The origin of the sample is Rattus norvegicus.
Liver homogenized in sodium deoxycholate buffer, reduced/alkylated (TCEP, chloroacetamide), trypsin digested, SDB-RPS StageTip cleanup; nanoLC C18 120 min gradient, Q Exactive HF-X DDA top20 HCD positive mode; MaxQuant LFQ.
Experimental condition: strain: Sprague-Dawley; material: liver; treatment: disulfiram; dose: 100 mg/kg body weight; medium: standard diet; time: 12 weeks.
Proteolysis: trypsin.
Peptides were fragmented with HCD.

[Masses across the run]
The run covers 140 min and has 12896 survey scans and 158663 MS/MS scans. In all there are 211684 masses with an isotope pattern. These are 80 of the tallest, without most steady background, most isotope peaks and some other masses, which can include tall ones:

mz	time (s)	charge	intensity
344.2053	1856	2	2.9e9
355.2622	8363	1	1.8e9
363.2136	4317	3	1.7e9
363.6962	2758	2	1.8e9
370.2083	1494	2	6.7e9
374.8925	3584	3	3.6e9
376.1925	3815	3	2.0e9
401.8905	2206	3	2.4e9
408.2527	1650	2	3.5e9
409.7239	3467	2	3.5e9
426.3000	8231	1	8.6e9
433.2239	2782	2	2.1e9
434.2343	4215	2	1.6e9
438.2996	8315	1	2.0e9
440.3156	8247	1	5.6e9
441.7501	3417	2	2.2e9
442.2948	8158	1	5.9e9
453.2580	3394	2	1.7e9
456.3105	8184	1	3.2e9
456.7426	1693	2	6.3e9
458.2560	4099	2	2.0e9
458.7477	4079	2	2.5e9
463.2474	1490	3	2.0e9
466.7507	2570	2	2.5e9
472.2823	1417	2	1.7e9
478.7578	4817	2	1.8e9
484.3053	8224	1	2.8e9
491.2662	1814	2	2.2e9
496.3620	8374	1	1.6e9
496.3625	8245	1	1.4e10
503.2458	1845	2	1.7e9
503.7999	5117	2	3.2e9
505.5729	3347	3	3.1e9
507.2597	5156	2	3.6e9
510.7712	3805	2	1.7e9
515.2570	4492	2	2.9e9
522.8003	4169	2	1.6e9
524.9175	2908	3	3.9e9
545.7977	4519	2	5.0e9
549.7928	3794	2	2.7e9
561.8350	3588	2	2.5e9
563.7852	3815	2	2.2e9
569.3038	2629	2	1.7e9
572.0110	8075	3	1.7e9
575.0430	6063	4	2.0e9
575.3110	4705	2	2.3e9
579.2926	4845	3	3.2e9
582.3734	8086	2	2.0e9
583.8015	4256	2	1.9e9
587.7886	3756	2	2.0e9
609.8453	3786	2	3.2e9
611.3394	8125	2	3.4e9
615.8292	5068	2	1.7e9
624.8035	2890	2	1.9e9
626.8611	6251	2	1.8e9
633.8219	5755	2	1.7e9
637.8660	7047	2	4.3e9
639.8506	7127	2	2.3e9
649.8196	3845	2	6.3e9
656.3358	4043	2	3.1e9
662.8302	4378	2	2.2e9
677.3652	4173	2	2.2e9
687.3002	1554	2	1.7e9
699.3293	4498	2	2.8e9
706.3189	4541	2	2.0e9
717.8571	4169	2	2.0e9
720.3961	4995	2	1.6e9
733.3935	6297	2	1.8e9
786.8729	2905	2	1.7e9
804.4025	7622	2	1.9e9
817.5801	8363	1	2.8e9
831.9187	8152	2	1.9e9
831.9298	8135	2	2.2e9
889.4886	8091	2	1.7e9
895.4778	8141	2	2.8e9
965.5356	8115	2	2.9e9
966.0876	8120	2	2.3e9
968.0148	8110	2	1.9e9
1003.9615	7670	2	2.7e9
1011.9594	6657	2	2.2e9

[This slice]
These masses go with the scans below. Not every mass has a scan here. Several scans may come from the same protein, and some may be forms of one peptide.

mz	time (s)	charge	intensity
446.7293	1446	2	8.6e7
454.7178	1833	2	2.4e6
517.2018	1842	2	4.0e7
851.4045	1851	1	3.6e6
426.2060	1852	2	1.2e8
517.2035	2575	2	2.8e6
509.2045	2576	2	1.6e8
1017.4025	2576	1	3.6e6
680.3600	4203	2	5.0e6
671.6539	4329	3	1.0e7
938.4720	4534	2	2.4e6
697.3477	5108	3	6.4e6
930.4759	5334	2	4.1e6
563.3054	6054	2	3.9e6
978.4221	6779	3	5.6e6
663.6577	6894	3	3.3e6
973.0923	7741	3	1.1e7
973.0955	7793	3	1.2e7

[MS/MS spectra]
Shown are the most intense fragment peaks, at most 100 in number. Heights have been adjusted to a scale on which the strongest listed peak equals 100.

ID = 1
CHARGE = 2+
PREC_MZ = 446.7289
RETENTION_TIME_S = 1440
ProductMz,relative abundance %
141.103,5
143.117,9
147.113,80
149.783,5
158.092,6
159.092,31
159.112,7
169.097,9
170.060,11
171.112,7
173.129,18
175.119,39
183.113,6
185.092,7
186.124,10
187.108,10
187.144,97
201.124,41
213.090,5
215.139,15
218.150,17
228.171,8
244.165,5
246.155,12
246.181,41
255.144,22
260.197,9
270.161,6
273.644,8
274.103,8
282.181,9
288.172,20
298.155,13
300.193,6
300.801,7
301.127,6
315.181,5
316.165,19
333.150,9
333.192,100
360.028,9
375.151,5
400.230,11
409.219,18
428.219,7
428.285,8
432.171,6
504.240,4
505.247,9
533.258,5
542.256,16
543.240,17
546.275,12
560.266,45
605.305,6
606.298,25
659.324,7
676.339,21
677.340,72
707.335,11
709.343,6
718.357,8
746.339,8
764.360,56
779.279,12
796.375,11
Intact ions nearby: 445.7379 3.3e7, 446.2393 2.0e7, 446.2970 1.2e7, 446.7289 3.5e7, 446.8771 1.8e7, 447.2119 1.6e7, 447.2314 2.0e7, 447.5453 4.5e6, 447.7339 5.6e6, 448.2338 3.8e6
Putative peptide: KGTTGDWK, 0.99
Source protein: Sulfotransferase 1A1 (Sult1a1, P17988)
Ions assigned:
- 147.113: y1
- 159.092: Imm-W
- 169.097: b2-NH3
- 186.124: b2
- 274.103: TGD internal
- 315.181: y2-H2O
- 316.165: y2-NH3
- 333.192: y2
- 375.151: TTGD internal
- 428.219: b5-NH3
- 505.247: y4
- 542.256: b6-H2O
- 543.240: b6-NH3
- 560.266: b6
- 606.298: y5
- 707.335: y6
- 718.357: a7
- 746.339: b7
- 764.360: y7
Probably mixed in: KGNNESYHYAR [z=3] - y1 175.119, y2 246.155, y3 409.219, y4 546.275, y5 709.343, y6 796.375

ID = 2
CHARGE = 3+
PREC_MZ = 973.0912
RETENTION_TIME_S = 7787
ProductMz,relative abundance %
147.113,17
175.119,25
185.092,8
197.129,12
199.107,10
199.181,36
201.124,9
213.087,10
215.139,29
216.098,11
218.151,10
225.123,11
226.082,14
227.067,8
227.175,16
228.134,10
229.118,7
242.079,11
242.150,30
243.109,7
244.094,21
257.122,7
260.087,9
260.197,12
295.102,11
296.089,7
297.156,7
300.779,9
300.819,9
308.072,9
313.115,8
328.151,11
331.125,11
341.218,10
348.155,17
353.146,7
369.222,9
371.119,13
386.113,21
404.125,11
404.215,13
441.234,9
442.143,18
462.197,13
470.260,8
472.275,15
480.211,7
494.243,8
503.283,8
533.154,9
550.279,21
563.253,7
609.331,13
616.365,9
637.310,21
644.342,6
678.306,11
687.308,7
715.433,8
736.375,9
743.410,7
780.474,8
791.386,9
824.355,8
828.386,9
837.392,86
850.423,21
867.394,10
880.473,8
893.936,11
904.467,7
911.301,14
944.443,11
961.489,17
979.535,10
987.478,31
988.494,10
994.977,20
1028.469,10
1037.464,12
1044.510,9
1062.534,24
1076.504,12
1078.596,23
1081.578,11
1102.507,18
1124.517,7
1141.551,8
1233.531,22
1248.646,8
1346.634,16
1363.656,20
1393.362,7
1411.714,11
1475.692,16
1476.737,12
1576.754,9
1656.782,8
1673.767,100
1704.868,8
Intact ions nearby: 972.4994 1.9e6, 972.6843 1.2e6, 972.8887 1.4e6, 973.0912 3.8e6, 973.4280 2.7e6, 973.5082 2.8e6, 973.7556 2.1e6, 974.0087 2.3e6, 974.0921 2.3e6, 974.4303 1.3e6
Putative peptide: ENC[Carbamidomethyl]M[Oxidation]TNYTTIPTEIMDHNVSPFMR, 0.99
Source protein: Sulfotransferase 1A1 (Sult1a1, P17988)
Ions assigned:
- 175.119: y1
- 185.092: SP internal
- 197.129: TI-H2O internal
- 199.107: PT internal
- 215.139: TI internal
- 216.098: a2
- 226.082: b2-H2O
- 227.067: b2-NH3
- 244.094: b2
- 308.072: C[Carbamidomethyl]M[Oxidation] internal
- 328.151: PTE internal
- 386.113: b3-H2O
- 404.125: b3
- 441.234: IPTE internal
- 494.243: y8++
- 533.154: b4-H2O
- 550.279: y4
- 637.310: y5
- 736.375: y6
- 828.386: y14-H2O++
- 837.392: y14++
- 850.423: y7
- 893.936: y15++
- 911.301: b7-H2O
- 944.443: y16++
- 987.478: y8
- 994.977: y17++
- 1076.504: y18++
- 1102.507: y9
- 1124.517: y19-H2O++
- 1233.531: y10
- 1346.634: y11
- 1475.692: y12
- 1576.754: y13
- 1656.782: y14-NH3
- 1673.767: y14

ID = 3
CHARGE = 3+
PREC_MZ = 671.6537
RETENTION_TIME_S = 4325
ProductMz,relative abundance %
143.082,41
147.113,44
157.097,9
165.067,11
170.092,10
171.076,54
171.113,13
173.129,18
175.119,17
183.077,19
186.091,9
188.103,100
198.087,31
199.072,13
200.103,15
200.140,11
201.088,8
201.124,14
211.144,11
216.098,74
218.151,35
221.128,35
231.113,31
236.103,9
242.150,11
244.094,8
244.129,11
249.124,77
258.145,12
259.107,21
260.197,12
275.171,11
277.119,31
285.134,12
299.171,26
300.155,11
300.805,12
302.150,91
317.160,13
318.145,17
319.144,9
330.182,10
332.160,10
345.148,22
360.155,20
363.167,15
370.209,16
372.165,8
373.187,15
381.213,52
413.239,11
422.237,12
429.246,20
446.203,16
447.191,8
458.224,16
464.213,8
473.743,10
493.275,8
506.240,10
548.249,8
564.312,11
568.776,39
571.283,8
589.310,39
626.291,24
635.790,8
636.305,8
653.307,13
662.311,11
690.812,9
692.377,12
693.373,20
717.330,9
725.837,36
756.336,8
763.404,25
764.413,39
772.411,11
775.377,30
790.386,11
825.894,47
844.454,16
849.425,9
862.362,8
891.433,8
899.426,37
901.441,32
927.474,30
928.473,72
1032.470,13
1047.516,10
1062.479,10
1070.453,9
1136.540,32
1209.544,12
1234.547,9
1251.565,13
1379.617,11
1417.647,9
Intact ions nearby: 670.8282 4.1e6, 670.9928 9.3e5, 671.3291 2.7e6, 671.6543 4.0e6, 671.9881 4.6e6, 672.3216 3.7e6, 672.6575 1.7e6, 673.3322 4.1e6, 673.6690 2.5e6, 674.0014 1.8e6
Putative peptide: NTFTVAQN[Deamidated]ERFDAHYAK, 0.99
Source protein: Sulfotransferase 1A1 (Sult1a1, P17988)
Ions assigned:
- 147.113: y1
- 188.103: a2
- 198.087: b2-H2O
- 199.072: b2-NH3
- 200.140: y2-H2O
- 201.124: y2-NH3
- 216.098: b2
- 218.151: y2
- 299.171: VAQ internal
- 363.167: b3
- 372.165: AHY internal
- 381.213: y3
- 446.203: b4-H2O
- 447.191: b4-NH3
- 464.213: b4
- 548.249: N[Deamidated]ERF internal
- 568.776: y9++
- 589.310: y5
- 626.291: y10++
- 717.330: y12-NH3++
- 725.837: y12++
- 775.377: y13++
- 825.894: y14++
- 899.426: y15++
- 1136.540: y9
- 1234.547: y10-NH3
- 1251.565: y10
- 1379.617: y11

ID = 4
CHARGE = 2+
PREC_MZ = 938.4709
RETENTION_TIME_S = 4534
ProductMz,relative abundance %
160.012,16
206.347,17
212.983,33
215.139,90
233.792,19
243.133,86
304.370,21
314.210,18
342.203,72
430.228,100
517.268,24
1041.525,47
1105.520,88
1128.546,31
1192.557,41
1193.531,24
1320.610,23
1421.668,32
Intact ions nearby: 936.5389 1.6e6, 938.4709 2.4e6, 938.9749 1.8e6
Putative peptide: EIVLTQSPTTM[Oxidation]AASPGEK, 0.90
Source protein: Ig-like domain-containing protein (A0ABK0LPM5)
Ions assigned:
- 215.139: a2
- 243.133: b2
- 314.210: a3
- 342.203: b3
- 430.228: y4
- 517.268: y5
- 1041.525: y11-CH4SO
- 1105.520: y11
- 1192.557: y12
- 1320.610: y13
- 1421.668: y14

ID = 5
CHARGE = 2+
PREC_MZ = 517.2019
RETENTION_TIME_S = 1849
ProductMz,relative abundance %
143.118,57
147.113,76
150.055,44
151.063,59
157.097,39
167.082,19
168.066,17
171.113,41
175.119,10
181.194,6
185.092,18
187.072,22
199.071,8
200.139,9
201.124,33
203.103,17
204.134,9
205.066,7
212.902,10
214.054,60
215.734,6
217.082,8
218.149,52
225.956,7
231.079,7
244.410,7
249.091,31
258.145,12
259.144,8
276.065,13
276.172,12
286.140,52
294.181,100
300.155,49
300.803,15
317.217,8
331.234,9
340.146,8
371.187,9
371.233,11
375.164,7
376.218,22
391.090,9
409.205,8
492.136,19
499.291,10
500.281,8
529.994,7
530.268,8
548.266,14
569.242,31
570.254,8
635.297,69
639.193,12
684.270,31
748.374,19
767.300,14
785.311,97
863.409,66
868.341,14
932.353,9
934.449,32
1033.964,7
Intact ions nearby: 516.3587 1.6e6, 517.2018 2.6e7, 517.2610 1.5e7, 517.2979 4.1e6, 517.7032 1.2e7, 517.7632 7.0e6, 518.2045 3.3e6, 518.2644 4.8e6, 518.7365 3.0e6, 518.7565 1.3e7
Putative peptide: TM[Oxidation]TDC[Carbamidomethyl]DFK, 0.99
Source protein: Sulfotransferase 1A1 (Sult1a1, P17988)
Ions assigned:
- 147.113: y1
- 185.092: b2-CH4SO
- 231.079: b2-H2O
- 249.091: b2
- 276.172: y2-H2O
- 286.140: b3-CH4SO
- 294.181: y2
- 391.090: DC[Carbamidomethyl]D internal
- 409.205: y3
- 492.136: TDC[Carbamidomethyl]D internal
- 569.242: y4
- 684.270: y5
- 767.300: y6-H2O
- 785.311: y6
- 932.353: y7

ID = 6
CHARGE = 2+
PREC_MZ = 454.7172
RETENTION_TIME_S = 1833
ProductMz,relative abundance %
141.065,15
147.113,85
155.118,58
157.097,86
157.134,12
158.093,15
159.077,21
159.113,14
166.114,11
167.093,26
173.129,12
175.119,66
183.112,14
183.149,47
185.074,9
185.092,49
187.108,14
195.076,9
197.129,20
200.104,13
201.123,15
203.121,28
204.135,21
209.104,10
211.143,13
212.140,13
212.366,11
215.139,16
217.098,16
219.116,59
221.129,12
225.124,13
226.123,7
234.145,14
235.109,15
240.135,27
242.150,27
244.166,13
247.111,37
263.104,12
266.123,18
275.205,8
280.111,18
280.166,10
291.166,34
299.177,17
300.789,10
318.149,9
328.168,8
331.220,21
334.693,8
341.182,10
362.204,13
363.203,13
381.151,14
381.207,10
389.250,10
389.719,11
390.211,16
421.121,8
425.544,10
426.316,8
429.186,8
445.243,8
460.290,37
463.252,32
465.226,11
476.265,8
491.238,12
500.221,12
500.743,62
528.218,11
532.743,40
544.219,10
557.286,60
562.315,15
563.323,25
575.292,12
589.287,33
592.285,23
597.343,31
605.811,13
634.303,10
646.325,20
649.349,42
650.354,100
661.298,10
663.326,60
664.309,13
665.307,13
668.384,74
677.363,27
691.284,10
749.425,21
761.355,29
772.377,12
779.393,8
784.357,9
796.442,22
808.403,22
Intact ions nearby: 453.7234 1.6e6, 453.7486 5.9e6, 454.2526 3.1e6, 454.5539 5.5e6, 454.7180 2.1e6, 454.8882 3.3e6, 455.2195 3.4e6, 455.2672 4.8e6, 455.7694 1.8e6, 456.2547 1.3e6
Putative peptide: FDAH[Carbamidomethyl]YAK, 0.40
Source protein: Sulfotransferase 1A1 (Sult1a1, P17988), if the peptide is right
Ions assigned:
- 147.113: y1
- 201.123: y2-NH3
- 235.109: a2
- 263.104: b2
- 363.203: y3-H2O
- 381.207: y3
- 500.221: a4
- 528.218: b4
- 575.292: y4
- 646.325: y5
- 691.284: b5
- 761.355: y6

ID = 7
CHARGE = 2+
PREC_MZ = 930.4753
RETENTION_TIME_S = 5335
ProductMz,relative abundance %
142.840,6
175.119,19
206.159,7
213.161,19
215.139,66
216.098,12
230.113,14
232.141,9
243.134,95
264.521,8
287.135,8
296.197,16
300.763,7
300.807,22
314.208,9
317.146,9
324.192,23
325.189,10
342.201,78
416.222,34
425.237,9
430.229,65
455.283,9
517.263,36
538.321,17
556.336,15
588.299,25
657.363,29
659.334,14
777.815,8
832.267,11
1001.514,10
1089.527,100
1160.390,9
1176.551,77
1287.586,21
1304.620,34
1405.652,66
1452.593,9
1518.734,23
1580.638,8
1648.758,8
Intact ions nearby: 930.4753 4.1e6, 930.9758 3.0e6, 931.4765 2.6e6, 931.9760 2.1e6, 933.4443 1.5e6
Against scan 4, the neutral mass is about 15.99 Da lighter. Shared peaks include that scan's b2, b3, y4 and y5. Shifted by that mass: scan 4's y11 to 1089.527, y12 to 1176.551, y13 to 1304.620, y14 to 1405.652.
Putative peptide: EIVLTQSPTTMAASPGEK, 0.99
Source protein: Ig-like domain-containing protein (A0ABK0LPM5)
Ions assigned:
- 213.161: IV internal
- 215.139: a2
- 216.098: QS internal
- 230.113: TQ internal
- 243.134: b2
- 314.208: a3
- 317.146: TQS internal
- 324.192: b3-H2O
- 342.201: b3
- 430.229: y4
- 455.283: b4
- 517.263: y5
- 538.321: b5-H2O
- 556.336: b5
- 588.299: y6
- 659.334: y7
- 1089.527: y11
- 1176.551: y12
- 1287.586: y13-NH3
- 1304.620: y13
- 1405.652: y14
- 1518.734: y15

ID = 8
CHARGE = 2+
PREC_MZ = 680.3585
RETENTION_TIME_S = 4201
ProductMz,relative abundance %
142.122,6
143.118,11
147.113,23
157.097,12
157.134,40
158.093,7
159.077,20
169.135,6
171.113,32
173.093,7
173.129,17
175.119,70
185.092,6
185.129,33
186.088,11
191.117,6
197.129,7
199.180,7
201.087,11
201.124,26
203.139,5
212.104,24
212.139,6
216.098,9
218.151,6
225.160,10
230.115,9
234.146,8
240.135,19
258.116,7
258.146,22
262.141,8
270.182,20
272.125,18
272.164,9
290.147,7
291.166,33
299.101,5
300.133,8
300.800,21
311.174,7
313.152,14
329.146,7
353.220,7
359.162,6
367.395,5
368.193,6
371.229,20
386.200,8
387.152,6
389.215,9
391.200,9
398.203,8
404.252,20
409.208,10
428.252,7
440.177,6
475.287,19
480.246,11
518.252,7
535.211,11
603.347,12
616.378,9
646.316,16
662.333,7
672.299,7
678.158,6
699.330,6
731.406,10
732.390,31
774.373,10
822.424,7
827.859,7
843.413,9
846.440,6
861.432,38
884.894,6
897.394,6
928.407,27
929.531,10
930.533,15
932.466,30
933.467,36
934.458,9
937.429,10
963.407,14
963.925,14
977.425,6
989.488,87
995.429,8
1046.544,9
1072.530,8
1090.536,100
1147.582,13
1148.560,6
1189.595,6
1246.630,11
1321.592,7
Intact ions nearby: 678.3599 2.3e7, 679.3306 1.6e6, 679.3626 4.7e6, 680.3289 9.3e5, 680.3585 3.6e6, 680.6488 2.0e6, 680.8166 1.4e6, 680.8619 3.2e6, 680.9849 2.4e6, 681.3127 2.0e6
Putative peptide: LGVTGAEEQALGSK, 0.99
Source protein: STE20-like serine/threonine-protein kinase (Slk, O08815)
Ions assigned:
- 143.118: a2
- 147.113: y1
- 171.113: b2
- 212.104: TGA-H2O internal
- 230.115: TGA internal
- 234.146: y2
- 240.135: GVT-H2O internal
- 258.146: GVT internal
- 270.182: b3
- 291.166: y3
- 329.146: EQA internal
- 353.220: b4-H2O
- 371.229: b4
- 387.152: EEQ internal
- 404.252: y4
- 428.252: b5
- 475.287: y5
- 603.347: y6
- 732.390: y7
- 843.413: y8-H2O
- 861.432: y8
- 932.466: y9
- 989.488: y10
- 1072.530: y11-H2O
- 1090.536: y11
- 1189.595: y12
- 1246.630: y13

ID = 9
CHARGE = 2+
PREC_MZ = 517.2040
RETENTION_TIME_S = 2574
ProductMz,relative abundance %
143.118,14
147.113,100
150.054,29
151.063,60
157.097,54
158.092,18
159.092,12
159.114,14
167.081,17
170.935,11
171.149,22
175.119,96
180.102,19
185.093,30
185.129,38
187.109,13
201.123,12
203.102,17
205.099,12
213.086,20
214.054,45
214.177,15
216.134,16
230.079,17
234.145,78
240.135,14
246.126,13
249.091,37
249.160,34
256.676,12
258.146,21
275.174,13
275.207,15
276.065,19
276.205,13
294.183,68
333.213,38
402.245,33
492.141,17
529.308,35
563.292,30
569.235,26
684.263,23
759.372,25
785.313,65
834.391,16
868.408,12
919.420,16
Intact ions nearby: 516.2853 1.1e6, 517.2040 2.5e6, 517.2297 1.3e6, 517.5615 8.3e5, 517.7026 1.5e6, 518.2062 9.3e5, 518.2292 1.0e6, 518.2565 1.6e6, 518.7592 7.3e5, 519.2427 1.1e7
The same precursor as scan 5, but 12 min later. Shared peaks include scan 5's b2, y1, y2, y4, y5 and y6.
Putative peptide: TM[Oxidation]TDC[Carbamidomethyl]DFK, 0.99
Source protein: Sulfotransferase 1A1 (Sult1a1, P17988)
Ions assigned:
- 147.113: y1
- 185.093: b2-CH4SO
- 249.091: b2
- 294.183: y2
- 492.141: TDC[Carbamidomethyl]D internal
- 569.235: y4
- 684.263: y5
- 785.313: y6

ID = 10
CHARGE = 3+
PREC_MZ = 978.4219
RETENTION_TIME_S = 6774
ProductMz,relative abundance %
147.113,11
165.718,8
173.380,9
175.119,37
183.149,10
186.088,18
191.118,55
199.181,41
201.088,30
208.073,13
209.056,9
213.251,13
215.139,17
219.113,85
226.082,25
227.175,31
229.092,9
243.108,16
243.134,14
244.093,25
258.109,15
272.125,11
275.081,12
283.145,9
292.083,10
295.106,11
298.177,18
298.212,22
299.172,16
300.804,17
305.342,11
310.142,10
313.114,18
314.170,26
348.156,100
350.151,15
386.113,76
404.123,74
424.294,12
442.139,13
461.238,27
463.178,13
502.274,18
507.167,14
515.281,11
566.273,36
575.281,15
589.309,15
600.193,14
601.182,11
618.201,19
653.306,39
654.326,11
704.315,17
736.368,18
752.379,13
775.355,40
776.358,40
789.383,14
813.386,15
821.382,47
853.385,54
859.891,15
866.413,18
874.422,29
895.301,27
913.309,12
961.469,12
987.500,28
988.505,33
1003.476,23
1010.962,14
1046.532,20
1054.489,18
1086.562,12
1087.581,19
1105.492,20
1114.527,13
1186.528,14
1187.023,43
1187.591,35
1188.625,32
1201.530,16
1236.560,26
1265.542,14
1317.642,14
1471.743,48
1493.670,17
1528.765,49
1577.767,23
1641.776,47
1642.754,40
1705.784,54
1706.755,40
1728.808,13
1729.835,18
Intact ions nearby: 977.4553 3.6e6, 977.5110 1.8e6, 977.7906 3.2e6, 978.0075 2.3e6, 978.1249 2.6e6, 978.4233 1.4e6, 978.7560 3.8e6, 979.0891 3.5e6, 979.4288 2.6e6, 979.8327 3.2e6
Against scan 2, the neutral mass is about 15.99 Da heavier. Shared peaks include scan 2's b2, b3 and y1. Moved by the same mass: that scan's y4 to 566.273, y5 to 653.306, y6 to 752.379, y7 to 866.413, y8 to 1003.476.
Putative peptide: ENC[Carbamidomethyl]MTNYTTIPTEIM[Oxidation]DHNVSPFM[Oxidation]R, 0.90
Source protein: Sulfotransferase 1A1 (Sult1a1, P17988)
Ions assigned:
- 175.119: y1
- 226.082: b2-H2O
- 244.093: b2
- 386.113: b3-H2O
- 404.123: b3
- 502.274: y4-CH4SO
- 507.167: NC[Carbamidomethyl]MT internal
- 566.273: y4
- 589.309: y5-CH4SO
- 618.201: b5-H2O
- 653.306: y5
- 752.379: y6
- 821.382: y14-CH4SO++
- 853.385: y14++
- 866.413: y7
- 895.301: b7-H2O
- 913.309: b7
- 1003.476: y8
- 1010.962: y17++
- 1265.542: y10
- 1641.776: y14-CH4SO
- 1705.784: y14

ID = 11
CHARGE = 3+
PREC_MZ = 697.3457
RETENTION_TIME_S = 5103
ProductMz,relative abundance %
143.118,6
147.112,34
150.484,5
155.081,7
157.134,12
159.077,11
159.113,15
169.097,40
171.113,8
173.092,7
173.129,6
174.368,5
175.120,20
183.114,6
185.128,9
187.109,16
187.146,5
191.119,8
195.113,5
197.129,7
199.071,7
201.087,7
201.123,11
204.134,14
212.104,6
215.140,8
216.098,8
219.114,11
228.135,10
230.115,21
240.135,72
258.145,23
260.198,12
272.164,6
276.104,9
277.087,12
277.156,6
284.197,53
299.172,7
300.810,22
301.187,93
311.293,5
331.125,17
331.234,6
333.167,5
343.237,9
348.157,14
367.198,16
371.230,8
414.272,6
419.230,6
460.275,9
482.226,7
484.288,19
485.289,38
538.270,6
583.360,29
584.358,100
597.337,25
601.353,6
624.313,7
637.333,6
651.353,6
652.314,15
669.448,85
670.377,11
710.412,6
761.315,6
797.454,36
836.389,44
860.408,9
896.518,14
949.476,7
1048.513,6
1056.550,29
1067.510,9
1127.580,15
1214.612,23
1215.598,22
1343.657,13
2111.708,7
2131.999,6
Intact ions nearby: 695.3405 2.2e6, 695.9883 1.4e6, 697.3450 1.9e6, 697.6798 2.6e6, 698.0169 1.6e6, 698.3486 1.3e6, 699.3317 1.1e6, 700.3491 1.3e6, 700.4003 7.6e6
Putative peptide: VSALTQM[Oxidation]ESAC[Carbamidomethyl]VSIHEALK, 0.99
Source protein: Transmembrane emp24 domain-containing protein 7 (Tmed7, D3ZTX0)
Ions assigned:
- 147.112: y1
- 159.113: a2
- 169.097: b2-H2O
- 187.109: b2
- 240.135: b3-H2O
- 258.145: b3
- 260.198: y2
- 299.172: y5++
- 331.234: y3
- 343.237: a4
- 371.230: b4
- 460.275: y4
- 597.337: y5
- 710.412: y6
- 797.454: y7
- 860.408: y15++
- 896.518: y8
- 1056.550: y9
- 1127.580: y10
- 1214.612: y11
- 1343.657: y12

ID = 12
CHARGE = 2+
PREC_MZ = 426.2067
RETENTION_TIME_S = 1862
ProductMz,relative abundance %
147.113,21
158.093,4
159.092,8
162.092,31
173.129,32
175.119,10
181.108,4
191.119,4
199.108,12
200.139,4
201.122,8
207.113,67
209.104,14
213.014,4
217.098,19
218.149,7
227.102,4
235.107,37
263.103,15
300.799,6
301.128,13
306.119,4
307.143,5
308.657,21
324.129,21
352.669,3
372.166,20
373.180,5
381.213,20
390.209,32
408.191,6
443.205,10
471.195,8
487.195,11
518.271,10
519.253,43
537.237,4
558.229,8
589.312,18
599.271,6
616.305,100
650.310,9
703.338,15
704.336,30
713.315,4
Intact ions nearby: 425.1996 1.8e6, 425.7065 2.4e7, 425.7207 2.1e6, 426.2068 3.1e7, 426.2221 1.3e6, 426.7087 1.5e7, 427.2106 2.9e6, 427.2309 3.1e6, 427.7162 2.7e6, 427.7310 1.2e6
Compared with scan 3, the neutral mass is about 1161.54 Da lighter. Recurring here: that scan's y1, y2, y3 and y5.
Putative peptide: FDAHYAK, 0.99
Source protein: Sulfotransferase 1A1 (Sult1a1, P17988)
Ions assigned:
- 147.113: y1
- 200.139: y2-H2O
- 201.122: y2-NH3
- 218.149: y2
- 235.107: a2
- 263.103: b2
- 324.129: DAH internal
- 352.669: y6++
- 372.166: AHY internal
- 381.213: y3
- 443.205: a4
- 471.195: b4
- 487.195: DAHY internal
- 518.271: y4
- 589.312: y5
- 704.336: y6

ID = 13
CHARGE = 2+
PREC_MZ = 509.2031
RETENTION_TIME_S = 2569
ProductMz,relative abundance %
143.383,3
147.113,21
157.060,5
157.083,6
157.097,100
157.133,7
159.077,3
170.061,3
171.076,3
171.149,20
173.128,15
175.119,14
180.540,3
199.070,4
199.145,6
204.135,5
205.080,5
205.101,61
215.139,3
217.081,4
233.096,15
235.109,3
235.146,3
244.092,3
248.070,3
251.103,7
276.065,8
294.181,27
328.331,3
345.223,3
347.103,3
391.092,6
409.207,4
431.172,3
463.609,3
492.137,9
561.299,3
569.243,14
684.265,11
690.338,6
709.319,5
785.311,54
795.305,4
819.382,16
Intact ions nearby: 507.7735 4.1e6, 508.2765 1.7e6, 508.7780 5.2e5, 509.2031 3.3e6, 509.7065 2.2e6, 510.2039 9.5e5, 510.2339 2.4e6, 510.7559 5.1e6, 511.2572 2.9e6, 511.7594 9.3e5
Compared with scan 5, the neutral mass is about 16.00 Da lighter. Shared peaks include that scan's y1, y2, y3, y4, y5 and y6. Shifted by that mass: that scan's b2 to 233.096.
Putative peptide: TMTDC[Carbamidomethyl]DFK, 0.99
Source protein: Sulfotransferase 1A1 (Sult1a1, P17988)
Ions assigned:
- 147.113: y1
- 199.070: TD-H2O internal
- 205.101: a2
- 217.081: TD internal
- 233.096: b2
- 248.070: DC[Carbamidomethyl]-CO internal
- 276.065: DC[Carbamidomethyl] internal
- 294.181: y2
- 391.092: DC[Carbamidomethyl]D internal
- 409.207: y3
- 492.137: TDC[Carbamidomethyl]D internal
- 569.243: y4
- 684.265: y5
- 785.311: y6
Probably mixed in: VVEESELGR [z=2] - y1 175.119, b2 199.145, y3 345.223, y5 561.299, y6 690.338, y7 819.382

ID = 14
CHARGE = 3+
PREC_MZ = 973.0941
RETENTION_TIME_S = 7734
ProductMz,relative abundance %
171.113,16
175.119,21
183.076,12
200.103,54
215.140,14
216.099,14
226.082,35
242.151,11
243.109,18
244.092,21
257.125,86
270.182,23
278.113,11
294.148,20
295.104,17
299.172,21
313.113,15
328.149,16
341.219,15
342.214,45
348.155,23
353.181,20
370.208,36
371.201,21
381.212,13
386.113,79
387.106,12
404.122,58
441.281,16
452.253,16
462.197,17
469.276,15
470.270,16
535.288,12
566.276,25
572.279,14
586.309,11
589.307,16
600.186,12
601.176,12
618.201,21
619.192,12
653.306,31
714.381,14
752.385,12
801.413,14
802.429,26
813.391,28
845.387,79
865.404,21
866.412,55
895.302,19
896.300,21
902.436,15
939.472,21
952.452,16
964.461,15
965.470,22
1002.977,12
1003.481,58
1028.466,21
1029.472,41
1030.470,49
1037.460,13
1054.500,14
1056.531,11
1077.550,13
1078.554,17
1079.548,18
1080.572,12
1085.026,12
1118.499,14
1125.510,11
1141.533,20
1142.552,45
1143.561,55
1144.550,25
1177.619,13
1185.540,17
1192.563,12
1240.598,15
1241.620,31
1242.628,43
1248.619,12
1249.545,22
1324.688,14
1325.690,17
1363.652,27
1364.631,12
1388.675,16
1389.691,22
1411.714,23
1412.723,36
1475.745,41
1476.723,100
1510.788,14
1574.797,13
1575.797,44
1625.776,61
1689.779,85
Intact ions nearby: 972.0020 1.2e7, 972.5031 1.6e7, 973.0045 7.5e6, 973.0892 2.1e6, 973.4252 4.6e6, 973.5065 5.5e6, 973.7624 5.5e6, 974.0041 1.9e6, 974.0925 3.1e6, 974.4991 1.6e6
Same precursor as scan 2. A modification may sit on another residue here, which would move the fragments between the two sites. Shared peaks include that scan's b2, b3 and y1.
Putative peptide: ENC[Carbamidomethyl]MTNYTTIPTEIMDHNVSPFM[Oxidation]R, 0.99
Source protein: Sulfotransferase 1A1 (Sult1a1, P17988)
Ions assigned:
- 175.119: y1
- 216.099: a2
- 226.082: b2-H2O
- 244.092: b2
- 328.149: PTE internal
- 386.113: b3-H2O
- 404.122: b3
- 566.276: y4
- 589.307: y5-CH4SO
- 618.201: b5-H2O
- 619.192: b5-NH3
- 653.306: y5
- 813.391: y14-CH4SO++
- 845.387: y14++
- 866.412: y7
- 895.302: b7-H2O
- 896.300: b7-NH3
- 939.472: y8-CH4SO
- 952.452: y16++
- 1002.977: y17++
- 1003.481: y8
- 1054.500: y9-CH4SO
- 1118.499: y9
- 1141.533: y19++
- 1185.540: y10-CH4SO
- 1249.545: y10
- 1625.776: y14-CH4SO
- 1689.779: y14
Probably mixed in: AQGLVSFVIYSQDQIM[Oxidation]K [z=2] - b2 200.103, b3 257.125, y2 294.148, b4 370.208, b5 469.276, y4 535.288, y7 865.404, y8 1028.466

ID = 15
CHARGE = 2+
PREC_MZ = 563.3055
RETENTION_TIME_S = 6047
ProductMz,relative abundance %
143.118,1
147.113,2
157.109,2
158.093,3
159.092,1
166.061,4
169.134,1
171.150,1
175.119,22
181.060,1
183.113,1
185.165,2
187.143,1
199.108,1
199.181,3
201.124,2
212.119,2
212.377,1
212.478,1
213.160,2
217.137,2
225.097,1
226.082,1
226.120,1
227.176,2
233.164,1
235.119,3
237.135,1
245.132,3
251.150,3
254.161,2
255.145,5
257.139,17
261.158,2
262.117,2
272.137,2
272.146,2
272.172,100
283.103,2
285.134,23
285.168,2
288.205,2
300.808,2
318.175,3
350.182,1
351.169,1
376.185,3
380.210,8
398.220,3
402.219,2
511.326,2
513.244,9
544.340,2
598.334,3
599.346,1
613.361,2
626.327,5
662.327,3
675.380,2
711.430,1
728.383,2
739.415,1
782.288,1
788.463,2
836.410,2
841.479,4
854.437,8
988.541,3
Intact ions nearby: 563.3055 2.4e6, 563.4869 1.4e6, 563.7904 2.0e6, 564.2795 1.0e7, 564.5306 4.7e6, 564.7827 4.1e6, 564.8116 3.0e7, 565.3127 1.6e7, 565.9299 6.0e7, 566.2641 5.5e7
Putative peptide: HFLDIIDPR, 0.99
Source protein: Sideroflexin-5 (Sfxn5, Q8CFD0)
Ions assigned:
- 157.109: y1-H2O
- 158.093: y1-NH3
- 175.119: y1
- 199.181: II-CO internal
- 227.176: II internal
- 233.164: FL-CO internal
- 254.161: y2-H2O
- 255.145: y2-NH3
- 257.139: a2
- 261.158: FL internal
- 272.172: y2
- 285.134: b2
- 376.185: FLD internal
- 380.210: b3-H2O
- 398.220: b3
- 513.244: b4
- 598.334: a5
- 613.361: y5
- 626.327: b5
- 728.383: y6
- 739.415: b6
- 841.479: y7
- 854.437: b7
- 988.541: y8

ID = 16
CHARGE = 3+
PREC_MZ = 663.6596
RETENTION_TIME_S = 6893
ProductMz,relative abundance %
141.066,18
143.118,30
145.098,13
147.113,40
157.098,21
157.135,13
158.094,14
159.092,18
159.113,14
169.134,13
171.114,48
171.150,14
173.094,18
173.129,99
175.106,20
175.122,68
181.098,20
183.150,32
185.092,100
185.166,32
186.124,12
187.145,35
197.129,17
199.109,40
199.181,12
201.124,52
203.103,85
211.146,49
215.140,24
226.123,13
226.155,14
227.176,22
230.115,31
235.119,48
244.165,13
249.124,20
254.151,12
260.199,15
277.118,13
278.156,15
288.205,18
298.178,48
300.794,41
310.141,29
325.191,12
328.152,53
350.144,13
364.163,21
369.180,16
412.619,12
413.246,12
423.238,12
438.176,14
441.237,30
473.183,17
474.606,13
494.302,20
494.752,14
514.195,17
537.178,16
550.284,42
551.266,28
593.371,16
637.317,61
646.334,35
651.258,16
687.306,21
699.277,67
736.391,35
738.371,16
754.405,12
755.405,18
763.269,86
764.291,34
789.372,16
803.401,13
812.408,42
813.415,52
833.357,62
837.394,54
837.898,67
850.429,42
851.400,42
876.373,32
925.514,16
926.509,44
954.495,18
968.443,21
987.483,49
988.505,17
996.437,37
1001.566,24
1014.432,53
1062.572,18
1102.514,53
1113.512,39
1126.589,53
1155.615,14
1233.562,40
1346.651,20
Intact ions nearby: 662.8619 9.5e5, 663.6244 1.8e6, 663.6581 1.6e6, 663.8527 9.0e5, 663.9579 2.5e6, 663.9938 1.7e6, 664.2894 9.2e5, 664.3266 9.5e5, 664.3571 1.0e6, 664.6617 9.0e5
Relative to scan 2, this peptide measures about 928.29 Da lighter. Shared peaks include scan 2's y4, y5, y6, y7, y8, y9, y11 and y14++.
Putative peptide: TTIPTEIMDHNVSPFMR, 0.99
Source protein: Sulfotransferase 1A1 (Sult1a1, P17988)
Ions assigned:
- 158.094: y1-NH3
- 175.106: a2
- 175.122: y1
- 185.092: b2-H2O
- 203.103: b2
- 298.178: b3-H2O
- 310.141: PTE-H2O internal
- 328.152: PTE internal
- 413.246: b4
- 441.237: IPTE internal
- 550.284: y4
- 637.317: y5
- 687.306: PTEIMD internal
- 736.391: y6
- 837.394: y14++
- 837.898: y14++ iso1
- 850.429: y7
- 987.483: y8
- 1102.514: y9
- 1233.562: y10
- 1346.651: y11

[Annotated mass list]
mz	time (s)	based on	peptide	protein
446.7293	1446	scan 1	KGTTGDWK	Sult1a1
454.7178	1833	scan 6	FDAH[Carbamidomethyl]YAK (only a guess)	Sult1a1, if the peptide is right
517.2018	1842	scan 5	TM[Oxidation]TDC[Carbamidomethyl]DFK	Sult1a1
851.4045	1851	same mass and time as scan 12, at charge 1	FDAHYAK	Sult1a1
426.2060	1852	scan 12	FDAHYAK	Sult1a1
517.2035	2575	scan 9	TM[Oxidation]TDC[Carbamidomethyl]DFK	Sult1a1
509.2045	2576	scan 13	TMTDC[Carbamidomethyl]DFK	Sult1a1
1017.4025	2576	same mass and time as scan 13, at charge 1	TMTDC[Carbamidomethyl]DFK	Sult1a1
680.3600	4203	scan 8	LGVTGAEEQALGSK	Slk
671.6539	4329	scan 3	NTFTVAQN[Deamidated]ERFDAHYAK	Sult1a1
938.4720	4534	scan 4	EIVLTQSPTTM[Oxidation]AASPGEK	Ig-like domain-containing protein (A0ABK0LPM5)
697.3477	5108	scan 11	VSALTQM[Oxidation]ESAC[Carbamidomethyl]VSIHEALK	Tmed7
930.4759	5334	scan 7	EIVLTQSPTTMAASPGEK	Ig-like domain-containing protein (A0ABK0LPM5)
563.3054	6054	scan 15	HFLDIIDPR	Sfxn5
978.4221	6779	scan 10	ENC[Carbamidomethyl]MTNYTTIPTEIM[Oxidation]DHNVSPFM[Oxidation]R	Sult1a1
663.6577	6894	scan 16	TTIPTEIMDHNVSPFMR	Sult1a1
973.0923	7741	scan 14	ENC[Carbamidomethyl]MTNYTTIPTEIMDHNVSPFM[Oxidation]R	Sult1a1
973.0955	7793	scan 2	ENC[Carbamidomethyl]M[Oxidation]TNYTTIPTEIMDHNVSPFMR	Sult1a1

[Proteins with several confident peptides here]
- Scans 1, 2, 3, 5, 9, 10, 12, 13, 14 and 16: 6 peptides of Sulfotransferase 1A1 (Sult1a1, P17988). These scans cover residues 230-286 of its 291 residues. Scan 6 may belong here too.